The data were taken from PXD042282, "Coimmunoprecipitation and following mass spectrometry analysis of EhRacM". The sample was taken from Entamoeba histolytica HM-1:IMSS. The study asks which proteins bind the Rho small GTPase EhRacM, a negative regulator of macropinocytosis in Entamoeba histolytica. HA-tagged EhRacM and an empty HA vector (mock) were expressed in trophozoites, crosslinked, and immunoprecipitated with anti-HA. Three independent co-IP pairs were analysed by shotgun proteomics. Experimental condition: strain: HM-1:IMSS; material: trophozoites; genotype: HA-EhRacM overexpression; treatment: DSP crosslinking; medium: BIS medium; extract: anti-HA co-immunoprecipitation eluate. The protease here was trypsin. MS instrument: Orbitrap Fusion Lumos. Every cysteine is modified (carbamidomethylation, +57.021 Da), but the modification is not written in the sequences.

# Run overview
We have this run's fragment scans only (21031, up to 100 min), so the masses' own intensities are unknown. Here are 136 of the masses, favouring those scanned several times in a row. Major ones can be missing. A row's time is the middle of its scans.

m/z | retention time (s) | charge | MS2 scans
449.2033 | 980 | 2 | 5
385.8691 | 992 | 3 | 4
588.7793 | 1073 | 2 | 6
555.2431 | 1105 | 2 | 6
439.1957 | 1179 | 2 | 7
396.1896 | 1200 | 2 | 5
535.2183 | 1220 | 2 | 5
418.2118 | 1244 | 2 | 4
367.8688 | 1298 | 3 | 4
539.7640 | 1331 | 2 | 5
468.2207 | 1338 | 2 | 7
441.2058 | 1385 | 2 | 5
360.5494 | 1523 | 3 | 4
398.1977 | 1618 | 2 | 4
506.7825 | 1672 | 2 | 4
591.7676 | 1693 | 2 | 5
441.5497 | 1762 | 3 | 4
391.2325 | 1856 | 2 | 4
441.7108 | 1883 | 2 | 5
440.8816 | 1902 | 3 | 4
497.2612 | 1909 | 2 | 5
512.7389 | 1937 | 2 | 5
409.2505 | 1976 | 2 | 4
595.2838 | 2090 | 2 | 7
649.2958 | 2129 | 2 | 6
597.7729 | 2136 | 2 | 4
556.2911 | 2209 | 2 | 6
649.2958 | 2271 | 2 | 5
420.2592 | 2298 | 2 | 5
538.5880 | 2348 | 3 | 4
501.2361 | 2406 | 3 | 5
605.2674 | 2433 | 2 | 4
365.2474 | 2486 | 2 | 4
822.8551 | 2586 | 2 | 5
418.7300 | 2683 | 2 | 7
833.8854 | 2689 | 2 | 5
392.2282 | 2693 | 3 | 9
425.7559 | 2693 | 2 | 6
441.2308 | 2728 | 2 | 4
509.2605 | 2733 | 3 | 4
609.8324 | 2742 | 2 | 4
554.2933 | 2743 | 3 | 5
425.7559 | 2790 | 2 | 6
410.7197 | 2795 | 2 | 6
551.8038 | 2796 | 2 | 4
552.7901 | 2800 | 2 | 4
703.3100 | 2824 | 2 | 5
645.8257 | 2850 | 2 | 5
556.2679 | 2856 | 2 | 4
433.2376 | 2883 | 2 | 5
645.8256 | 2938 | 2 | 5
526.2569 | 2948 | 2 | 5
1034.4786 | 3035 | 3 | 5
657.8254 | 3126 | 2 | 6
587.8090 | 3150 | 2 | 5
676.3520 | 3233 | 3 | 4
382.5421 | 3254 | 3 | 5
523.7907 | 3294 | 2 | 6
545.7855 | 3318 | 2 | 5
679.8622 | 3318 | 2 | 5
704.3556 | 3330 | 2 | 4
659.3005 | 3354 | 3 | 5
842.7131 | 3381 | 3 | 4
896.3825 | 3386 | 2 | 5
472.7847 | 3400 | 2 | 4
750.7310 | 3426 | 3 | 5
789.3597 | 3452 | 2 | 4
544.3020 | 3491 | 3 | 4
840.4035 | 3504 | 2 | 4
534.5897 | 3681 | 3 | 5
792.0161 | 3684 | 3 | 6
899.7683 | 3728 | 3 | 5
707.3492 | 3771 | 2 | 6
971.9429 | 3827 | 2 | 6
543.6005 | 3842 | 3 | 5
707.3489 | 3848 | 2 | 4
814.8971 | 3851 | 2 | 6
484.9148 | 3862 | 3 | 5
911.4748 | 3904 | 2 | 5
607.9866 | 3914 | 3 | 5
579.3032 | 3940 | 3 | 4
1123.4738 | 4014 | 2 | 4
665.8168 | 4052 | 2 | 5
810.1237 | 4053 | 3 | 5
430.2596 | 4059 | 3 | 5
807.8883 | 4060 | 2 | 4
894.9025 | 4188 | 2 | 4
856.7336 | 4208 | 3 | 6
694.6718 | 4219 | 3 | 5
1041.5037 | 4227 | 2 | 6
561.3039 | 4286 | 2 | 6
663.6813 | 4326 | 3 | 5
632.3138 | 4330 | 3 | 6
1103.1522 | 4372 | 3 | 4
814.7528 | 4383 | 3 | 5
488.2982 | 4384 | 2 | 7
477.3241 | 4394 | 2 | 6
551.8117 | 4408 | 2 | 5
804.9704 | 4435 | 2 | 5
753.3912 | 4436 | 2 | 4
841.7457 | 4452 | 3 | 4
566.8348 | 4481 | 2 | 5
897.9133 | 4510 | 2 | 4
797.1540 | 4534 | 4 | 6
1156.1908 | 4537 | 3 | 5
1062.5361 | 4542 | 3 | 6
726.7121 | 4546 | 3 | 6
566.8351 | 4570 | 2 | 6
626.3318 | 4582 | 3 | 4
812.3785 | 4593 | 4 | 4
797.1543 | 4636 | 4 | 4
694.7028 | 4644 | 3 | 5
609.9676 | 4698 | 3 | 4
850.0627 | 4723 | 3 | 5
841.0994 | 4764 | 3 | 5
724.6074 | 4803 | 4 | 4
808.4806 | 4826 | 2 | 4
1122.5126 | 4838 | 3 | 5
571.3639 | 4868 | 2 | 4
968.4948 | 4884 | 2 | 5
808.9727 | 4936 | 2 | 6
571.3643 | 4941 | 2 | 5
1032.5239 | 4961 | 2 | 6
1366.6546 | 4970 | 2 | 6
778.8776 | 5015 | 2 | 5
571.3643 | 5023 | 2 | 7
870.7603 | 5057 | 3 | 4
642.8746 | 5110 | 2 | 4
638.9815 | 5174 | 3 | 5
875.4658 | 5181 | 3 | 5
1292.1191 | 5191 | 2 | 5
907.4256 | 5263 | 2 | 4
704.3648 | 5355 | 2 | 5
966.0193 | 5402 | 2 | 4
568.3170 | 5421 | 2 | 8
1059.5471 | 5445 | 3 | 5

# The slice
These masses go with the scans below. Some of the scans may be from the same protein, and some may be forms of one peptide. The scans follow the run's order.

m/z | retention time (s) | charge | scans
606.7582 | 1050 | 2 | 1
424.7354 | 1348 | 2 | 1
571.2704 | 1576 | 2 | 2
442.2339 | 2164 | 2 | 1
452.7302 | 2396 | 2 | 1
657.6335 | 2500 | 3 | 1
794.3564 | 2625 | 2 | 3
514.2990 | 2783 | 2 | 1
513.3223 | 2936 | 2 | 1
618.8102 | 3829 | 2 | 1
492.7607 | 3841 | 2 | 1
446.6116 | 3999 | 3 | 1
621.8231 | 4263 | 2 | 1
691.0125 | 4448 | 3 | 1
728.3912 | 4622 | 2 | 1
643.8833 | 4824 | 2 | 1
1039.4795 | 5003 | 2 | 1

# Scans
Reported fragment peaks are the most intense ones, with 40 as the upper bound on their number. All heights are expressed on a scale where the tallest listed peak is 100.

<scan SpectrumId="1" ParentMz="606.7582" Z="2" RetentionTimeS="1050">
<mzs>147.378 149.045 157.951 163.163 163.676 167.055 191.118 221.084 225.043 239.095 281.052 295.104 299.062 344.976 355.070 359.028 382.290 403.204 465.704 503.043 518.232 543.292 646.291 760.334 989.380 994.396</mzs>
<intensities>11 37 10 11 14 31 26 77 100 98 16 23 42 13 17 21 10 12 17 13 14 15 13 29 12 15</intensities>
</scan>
Proposed peptide: FASM(ox)NQDNNR, 99%
Fragment assignments:
a2 191.118
y3 403.204
y4 518.232
y5 646.291
y6 760.334
y8 994.396

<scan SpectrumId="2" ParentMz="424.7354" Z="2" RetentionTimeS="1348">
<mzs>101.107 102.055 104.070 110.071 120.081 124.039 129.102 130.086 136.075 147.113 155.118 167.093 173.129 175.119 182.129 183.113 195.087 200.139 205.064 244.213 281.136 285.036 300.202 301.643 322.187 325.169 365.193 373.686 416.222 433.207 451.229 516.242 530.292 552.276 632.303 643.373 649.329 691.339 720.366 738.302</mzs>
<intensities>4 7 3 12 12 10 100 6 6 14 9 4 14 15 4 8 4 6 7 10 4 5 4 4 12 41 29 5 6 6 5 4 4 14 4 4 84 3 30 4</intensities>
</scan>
Proposed peptide: KAPTEFR, 99%
Fragment assignments:
a1 101.107
imm. E 102.055
imm. F 120.081
y1 175.119
b2-H2O 182.129
b2-NH3 183.113
b2 200.139
y2 322.187
y5 2+ 325.169
parent-NH3 2+ 416.222
y3 451.229
y4 552.276
y5-NH3 632.303
y5 649.329
y6 720.366

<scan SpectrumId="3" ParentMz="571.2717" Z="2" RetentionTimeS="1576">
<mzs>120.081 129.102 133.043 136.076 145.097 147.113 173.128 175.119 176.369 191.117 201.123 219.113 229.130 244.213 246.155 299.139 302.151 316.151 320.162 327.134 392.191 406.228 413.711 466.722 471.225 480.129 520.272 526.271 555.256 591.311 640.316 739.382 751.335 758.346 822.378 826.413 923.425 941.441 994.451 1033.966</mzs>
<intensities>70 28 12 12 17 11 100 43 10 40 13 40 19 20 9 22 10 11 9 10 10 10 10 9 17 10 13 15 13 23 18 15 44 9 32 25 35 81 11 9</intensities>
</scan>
Proposed peptide: FATACANATSK, 99%
Fragment assignments:
imm. F 120.081
y1-H2O 129.102
imm. C(cam) 133.043
y1 147.113
a2 191.117
b2 219.113
b3-H2O 302.151
b3 320.162
y4 406.228
y5 520.272
y6 591.311
y7 751.335
y8 822.378
y9 923.425
y10 994.451

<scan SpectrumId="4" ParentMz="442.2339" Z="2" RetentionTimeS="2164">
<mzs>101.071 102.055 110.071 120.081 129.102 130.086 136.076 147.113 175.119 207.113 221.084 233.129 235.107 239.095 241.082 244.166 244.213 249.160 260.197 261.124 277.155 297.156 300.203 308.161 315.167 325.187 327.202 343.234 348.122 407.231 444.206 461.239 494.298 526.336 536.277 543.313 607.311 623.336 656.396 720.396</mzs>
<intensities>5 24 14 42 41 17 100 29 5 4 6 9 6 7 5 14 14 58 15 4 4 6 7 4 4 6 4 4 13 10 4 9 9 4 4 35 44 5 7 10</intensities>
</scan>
Proposed peptide: YIAEM(ox)IK, 99%
Fragment assignments:
imm. E 102.055
y1-H2O 129.102
y1-NH3 130.086
imm. Y 136.076
y1 147.113
a2 249.160
y2 260.197
M(ox)I internal 261.124
b2 277.155
y3-CH4SO 343.234
AEM(ox) internal 348.122
y3 407.231
y4 536.277
y5-CH4SO 543.313
y5 607.311
y6-CH4SO 656.396
y6 720.396
Likely also present: KGEEQEESFIK (3+, m/z 441.89): b3 315.167, b4 444.206, y4 494.298, y5 623.336

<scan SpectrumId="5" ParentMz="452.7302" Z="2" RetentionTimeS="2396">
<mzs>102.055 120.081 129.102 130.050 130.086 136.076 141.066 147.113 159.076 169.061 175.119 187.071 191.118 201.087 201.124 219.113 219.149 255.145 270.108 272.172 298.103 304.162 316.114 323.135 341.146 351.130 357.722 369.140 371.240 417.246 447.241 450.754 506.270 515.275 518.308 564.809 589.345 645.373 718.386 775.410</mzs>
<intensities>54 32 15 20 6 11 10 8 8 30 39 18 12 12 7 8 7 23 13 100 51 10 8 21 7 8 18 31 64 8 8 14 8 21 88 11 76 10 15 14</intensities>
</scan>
Proposed peptide: EGEAFVPR, 99%
Fragment assignments:
a1 102.055
imm. F 120.081
a2 159.076
b2-H2O 169.061
y1 175.119
b2 187.071
AF-CO internal 191.118
EA internal 201.087
AF internal 219.113
y2-NH3 255.145
y2 272.172
b3-H2O 298.103
b3 316.114
b4-H2O 369.140
y3 371.240
y4 518.308
y5 589.345
y6 718.386
y7 775.410

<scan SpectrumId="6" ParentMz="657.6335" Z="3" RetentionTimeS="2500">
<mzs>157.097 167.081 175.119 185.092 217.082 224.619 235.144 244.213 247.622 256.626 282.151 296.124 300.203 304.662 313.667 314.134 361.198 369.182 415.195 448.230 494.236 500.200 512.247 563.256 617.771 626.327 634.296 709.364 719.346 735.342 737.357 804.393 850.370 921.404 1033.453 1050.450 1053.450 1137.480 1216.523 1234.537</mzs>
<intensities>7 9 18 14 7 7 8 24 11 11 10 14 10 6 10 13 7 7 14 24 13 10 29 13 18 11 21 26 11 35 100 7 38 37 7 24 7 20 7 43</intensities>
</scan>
Proposed peptide: EREPPQPSEADTADSWR, 99%
Fragment assignments:
PS-CO internal 157.097
PS-H2O internal 167.081
y1 175.119
PS internal 185.092
SE internal 217.082
y3 2+ 224.619
b4-H2O 2+ 247.622
b4 2+ 256.626
PSE-H2O internal 296.124
PSE internal 314.134
y2 361.198
b6 2+ 369.182
b3 415.195
y3 448.230
b4-H2O 494.236
PSEAD internal 500.200
b4 512.247
y4 563.256
y11 2+ 617.771
y5 634.296
a6 709.364
b6-H2O 719.346
y6 735.342
b6 737.357
y7 850.370
y8 921.404
b9-NH3 1033.453
y9 1050.450
y10 1137.480
y11-H2O 1216.523
y11 1234.537

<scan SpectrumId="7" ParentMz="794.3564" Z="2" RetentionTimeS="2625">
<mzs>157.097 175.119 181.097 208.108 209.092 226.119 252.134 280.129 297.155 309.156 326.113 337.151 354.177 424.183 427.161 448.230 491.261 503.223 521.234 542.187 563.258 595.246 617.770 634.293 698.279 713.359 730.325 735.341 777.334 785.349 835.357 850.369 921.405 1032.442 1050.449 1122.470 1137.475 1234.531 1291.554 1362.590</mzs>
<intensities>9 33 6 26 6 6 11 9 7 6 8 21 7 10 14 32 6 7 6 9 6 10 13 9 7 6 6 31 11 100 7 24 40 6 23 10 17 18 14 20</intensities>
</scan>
Proposed peptide: QPAGPSEADTADSWR, 99%
Fragment assignments:
y1 175.119
b2-H2O 208.108
b2-NH3 209.092
b2 226.119
b3-NH3 280.129
b3 297.155
b4-NH3 337.151
b4 354.177
y3 448.230
b6-NH3 521.234
y4 563.258
y11 2+ 617.770
y5 634.293
y14 2+ 730.325
y6 735.341
parent-H2O 2+ 785.349
b9-H2O 835.357
y7 850.369
y8 921.405
y9-H2O 1032.442
y9 1050.449
b12-H2O 1122.470
y10 1137.475
y11 1234.531
y12 1291.554
y13 1362.590

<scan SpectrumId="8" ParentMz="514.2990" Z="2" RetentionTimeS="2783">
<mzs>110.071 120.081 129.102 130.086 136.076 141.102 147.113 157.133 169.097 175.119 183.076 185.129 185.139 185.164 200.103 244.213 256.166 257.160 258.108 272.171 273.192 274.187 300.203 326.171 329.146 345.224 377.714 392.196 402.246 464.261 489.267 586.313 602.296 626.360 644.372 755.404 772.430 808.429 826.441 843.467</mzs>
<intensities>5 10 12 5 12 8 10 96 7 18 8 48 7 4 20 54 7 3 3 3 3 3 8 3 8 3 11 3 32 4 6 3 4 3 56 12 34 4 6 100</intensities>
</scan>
Proposed peptide: AIAQEIGAVR, 99%
Fragment assignments:
a2 157.133
y1 175.119
b2 185.129
AQ internal 200.103
b3 256.166
y2-NH3 257.160
QE internal 258.108
y2 274.187
AQE internal 329.146
y3 345.224
y7-H2O 2+ 377.714
y4 402.246
y6 644.372
y7-NH3 755.404
y7 772.430
y8-NH3 826.441
y8 843.467

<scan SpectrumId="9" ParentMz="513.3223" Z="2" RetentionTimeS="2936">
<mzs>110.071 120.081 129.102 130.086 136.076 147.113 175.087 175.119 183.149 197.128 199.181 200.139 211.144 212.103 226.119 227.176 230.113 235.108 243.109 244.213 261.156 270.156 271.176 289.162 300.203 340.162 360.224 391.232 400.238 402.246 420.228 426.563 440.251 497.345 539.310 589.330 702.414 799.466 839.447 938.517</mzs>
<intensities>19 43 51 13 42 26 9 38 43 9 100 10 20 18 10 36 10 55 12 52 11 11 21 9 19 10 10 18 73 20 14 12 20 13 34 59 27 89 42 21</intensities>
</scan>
Proposed peptide: IIPLTQVNK, 99%
Fragment assignments:
y1-H2O 129.102
y1-NH3 130.086
y1 147.113
IP-CO internal 183.149
a2 199.181
IP internal 211.144
TQ-H2O internal 212.103
b2 227.176
TQ internal 230.113
y2 261.156
y3 360.224
y7-H2O 2+ 391.232
y7 2+ 400.238
PLTQ internal 440.251
y5 589.330
y6 702.414
y7 799.466

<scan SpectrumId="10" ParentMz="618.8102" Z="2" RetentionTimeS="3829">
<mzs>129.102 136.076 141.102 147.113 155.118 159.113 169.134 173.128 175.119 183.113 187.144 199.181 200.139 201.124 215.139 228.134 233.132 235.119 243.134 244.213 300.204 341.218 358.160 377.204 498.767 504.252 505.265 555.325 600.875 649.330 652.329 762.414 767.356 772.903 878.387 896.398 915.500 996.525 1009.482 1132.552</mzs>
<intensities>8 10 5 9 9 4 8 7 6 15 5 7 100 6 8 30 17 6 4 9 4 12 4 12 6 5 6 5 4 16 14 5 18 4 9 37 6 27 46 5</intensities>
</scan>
Proposed peptide: NLLEDFQTEK, 99%
Fragment assignments:
y1-H2O 129.102
y1 147.113
a2 200.139
LE-CO internal 215.139
b2 228.134
LE internal 243.134
b3 341.218
LED internal 358.160
y3 377.204
y4 505.265
y5 652.329
y6 767.356
y7-H2O 878.387
y7 896.398
y8 1009.482

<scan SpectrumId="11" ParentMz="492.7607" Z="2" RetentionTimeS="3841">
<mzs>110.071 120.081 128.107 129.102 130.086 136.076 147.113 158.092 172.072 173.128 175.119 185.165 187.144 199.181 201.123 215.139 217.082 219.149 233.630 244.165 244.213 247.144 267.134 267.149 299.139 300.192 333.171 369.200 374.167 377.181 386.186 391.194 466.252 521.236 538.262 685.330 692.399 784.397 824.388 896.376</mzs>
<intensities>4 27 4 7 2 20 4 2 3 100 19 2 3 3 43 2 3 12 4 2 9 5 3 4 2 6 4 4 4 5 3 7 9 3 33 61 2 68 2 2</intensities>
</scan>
Proposed peptide: SIVFFSER, 99%
Fragment assignments:
imm. F 120.081
y1-NH3 158.092
a2 173.128
y1 175.119
b2 201.123
SE internal 217.082
VF-CO internal 219.149
VF internal 247.144
b3 300.192
y3-NH3 374.167
y3 391.194
y4-NH3 521.236
y4 538.262
y5 685.330
y6 784.397

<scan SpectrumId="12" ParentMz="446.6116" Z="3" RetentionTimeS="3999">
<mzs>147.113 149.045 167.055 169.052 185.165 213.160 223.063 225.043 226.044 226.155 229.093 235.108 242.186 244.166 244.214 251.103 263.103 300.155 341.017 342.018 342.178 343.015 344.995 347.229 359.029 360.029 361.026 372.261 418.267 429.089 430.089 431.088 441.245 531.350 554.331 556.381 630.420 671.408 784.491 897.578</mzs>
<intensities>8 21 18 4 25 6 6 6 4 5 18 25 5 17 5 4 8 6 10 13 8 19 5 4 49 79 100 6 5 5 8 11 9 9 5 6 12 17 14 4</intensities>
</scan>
Proposed peptide: IVNNLLDALKPK, 99%
Fragment assignments:
y1 147.113
a2 185.165
b2 213.160
y2-H2O 226.155
y2 244.166
LDA internal 300.155
NNL internal 342.178
y3 372.261
b4 441.245
b5 554.331
y5 556.381
y6 671.408
y7 784.491
y8 897.578

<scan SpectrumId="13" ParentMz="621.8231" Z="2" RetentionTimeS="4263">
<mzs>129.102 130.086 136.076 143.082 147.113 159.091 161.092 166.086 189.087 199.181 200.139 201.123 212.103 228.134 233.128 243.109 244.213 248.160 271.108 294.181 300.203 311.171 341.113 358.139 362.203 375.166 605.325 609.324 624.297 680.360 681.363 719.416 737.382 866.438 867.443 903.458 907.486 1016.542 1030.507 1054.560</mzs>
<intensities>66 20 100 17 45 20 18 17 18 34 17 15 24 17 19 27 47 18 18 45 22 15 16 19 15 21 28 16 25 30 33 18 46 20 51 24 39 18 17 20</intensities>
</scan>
Proposed peptide: STFGIINDFTK, 99%
Fragment assignments:
y1-H2O 129.102
y1-NH3 130.086
y1 147.113
a2 161.092
b2 189.087
y2 248.160
b4-H2O 375.166
y5 624.297
y6 737.382
y8 907.486
y9 1054.560

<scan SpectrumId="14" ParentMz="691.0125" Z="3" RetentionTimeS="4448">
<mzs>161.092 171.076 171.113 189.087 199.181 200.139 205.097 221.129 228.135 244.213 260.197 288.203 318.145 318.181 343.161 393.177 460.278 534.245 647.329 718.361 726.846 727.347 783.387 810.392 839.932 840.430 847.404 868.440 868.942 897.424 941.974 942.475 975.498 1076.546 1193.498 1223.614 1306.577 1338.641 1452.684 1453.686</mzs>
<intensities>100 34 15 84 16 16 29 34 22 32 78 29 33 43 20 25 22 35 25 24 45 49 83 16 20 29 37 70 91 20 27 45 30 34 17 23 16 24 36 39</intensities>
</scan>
Relative to scan 13, the neutral mass is about 828.38 Da heavier. Shared peaks include that scan's b2. Moved by the same mass: scan 13's y1 to 975.498 (y8 here), y2 to 1076.546 (y9 here), y5 to 1452.684 (y12 here).
Proposed peptide: STFGIINDFTKEEEAEIK, 99%
Fragment assignments:
a2 161.092
b2-H2O 171.076
GI internal 171.113
b2 189.087
IN-CO internal 200.139
FG internal 205.097
IN internal 228.135
y2 260.197
b3-H2O 318.145
FGI internal 318.181
IND internal 343.161
b4 393.177
y4 460.278
y6 718.361
y12 2+ 726.846
y12 2+ M+1 727.347
y13 2+ 783.387
y14 2+ 839.932
y14 2+ M+1 840.430
y7 847.404
y15 2+ 868.440
y15 2+ M+1 868.942
y16 2+ 941.974
y16 2+ M+1 942.475
y8 975.498
y9 1076.546
y10 1223.614
y11 1338.641
y12 1452.684
y12 M+1 1453.686

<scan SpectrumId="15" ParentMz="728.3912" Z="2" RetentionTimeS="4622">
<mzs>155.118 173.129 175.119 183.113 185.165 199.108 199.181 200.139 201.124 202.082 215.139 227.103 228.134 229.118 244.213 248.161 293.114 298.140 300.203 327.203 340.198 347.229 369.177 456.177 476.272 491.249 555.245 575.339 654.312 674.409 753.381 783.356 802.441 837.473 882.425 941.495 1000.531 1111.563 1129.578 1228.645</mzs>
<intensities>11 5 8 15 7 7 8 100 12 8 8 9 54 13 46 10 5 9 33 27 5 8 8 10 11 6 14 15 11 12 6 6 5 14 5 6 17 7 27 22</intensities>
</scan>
Proposed peptide: NLVEYYVVEVTK, 99%
Fragment assignments:
VT-CO internal 173.129
VT-H2O internal 183.113
a2 200.139
VT internal 201.124
b2 228.134
VE internal 229.118
y2 248.161
EY internal 293.114
b3 327.203
y3 347.229
EYY internal 456.177
y4 476.272
YVVE internal 491.249
VEYY internal 555.245
y5 575.339
y6 674.409
y7 837.473
y8 1000.531
y9-H2O 1111.563
y9 1129.578
y10 1228.645

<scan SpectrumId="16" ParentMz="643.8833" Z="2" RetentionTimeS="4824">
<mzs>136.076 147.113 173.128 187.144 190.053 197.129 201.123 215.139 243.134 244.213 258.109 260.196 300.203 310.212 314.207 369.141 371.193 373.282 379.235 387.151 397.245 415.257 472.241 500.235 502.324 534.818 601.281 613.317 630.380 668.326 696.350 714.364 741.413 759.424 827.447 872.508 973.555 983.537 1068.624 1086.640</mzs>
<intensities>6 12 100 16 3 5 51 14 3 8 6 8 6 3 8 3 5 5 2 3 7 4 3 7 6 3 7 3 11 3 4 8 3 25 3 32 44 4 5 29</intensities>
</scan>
Proposed peptide: SILTLEQEILK, 99%
Fragment assignments:
y1 147.113
a2 173.128
LT-CO internal 187.144
LT-H2O internal 197.129
b2 201.123
LT internal 215.139
LE internal 243.134
EQ internal 258.109
y2 260.196
b3 314.207
EQE-H2O internal 369.141
LEQ internal 371.193
y3 373.282
EQE internal 387.151
b4-H2O 397.245
b4 415.257
TLEQ internal 472.241
LEQE internal 500.235
y4 502.324
y9-H2O 2+ 534.818
y5 630.380
y6-H2O 741.413
y6 759.424
y7 872.508
y8 973.555
y9-H2O 1068.624
y9 1086.640

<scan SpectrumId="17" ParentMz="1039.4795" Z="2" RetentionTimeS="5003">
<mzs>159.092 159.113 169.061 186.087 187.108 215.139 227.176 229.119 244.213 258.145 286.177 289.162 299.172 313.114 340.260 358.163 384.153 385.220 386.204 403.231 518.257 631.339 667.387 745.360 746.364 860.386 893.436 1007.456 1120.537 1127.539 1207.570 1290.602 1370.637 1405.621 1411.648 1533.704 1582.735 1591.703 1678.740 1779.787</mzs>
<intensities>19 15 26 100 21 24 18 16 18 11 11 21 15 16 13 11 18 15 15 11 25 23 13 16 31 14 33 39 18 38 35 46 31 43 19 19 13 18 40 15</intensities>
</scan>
Proposed peptide: GQLTSWDYSFFDLDQQK, 99%
Fragment assignments:
imm. W 159.092
b2-NH3 169.061
b2 186.087
LT internal 215.139
DL internal 229.119
y2-NH3 258.145
b3 299.172
y3-H2O 385.220
y3-NH3 386.204
y3 403.231
y4 518.257
y5 631.339
y6 746.364
y7 893.436
y9 1127.539
y10 1290.602
y11 1405.621
y12 1591.703
y13 1678.740
y14 1779.787

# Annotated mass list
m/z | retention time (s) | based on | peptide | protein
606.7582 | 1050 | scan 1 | FASM(ox)NQDNNR | Uncharacterized protein (C4M0Y9)
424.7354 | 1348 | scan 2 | KAPTEFR | Uncharacterized protein (C4M3F2)
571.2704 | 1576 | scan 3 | FATACANATSK | Uncharacterized protein (C4M0Y9)
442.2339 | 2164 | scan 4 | YIAEM(ox)IK | Glycoprotein FP21, putative (B1N401)
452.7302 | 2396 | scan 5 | EGEAFVPR | Uncharacterized protein (C4M3F2)
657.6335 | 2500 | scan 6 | EREPPQPSEADTADSWR | Uncharacterized protein (C4M3F2)
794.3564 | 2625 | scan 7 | QPAGPSEADTADSWR | Uncharacterized protein (C4M3F2)
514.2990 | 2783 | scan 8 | AIAQEIGAVR | Glycoprotein FP21, putative (B1N401)
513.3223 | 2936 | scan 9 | IIPLTQVNK | Glycoprotein FP21, putative (B1N401)
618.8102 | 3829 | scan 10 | NLLEDFQTEK | Glycoprotein FP21, putative (B1N401)
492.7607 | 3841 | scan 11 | SIVFFSER | Uncharacterized protein (C4M0Y9)
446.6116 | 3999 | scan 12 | IVNNLLDALKPK | Uncharacterized protein (C4M0Y9)
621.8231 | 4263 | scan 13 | STFGIINDFTK | Glycoprotein FP21, putative (B1N401)
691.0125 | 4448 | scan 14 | STFGIINDFTKEEEAEIK | Glycoprotein FP21, putative (B1N401)
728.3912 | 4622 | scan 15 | NLVEYYVVEVTK | 60S ribosomal export protein NMD3 (C4LZ57)
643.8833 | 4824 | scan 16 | SILTLEQEILK | 60S ribosomal export protein NMD3 (C4LZ57)
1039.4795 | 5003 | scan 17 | GQLTSWDYSFFDLDQQK | Glycoprotein FP21, putative (B1N401)

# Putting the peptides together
- Scans 1, 3, 11 and 12: 4 peptides of Uncharacterized protein (EHI_135020, C4M0Y9). These scans cover residues 10-20, 101-108, 157-168 and 208-217 of its 349 residues.
- Scans 2, 5, 6 and 7: 4 peptides of Uncharacterized protein (EHI_017690, C4M3F2). These scans cover residues 114-121, 136-150, 161-167 and 261-277 of its 357 residues.
- Scans 4, 8, 9, 10, 13, 14 and 17: 7 peptides of Glycoprotein FP21, putative (EHI_065310, B1N401). These scans cover residues 23-51, 79-95, 118-124 and 133-150 of its 160 residues.
- Scans 15 and 16: 2 peptides of 60S ribosomal export protein NMD3 (EHI_083120, C4LZ57). These scans cover residues 173-183 and 317-328 of its 411 residues.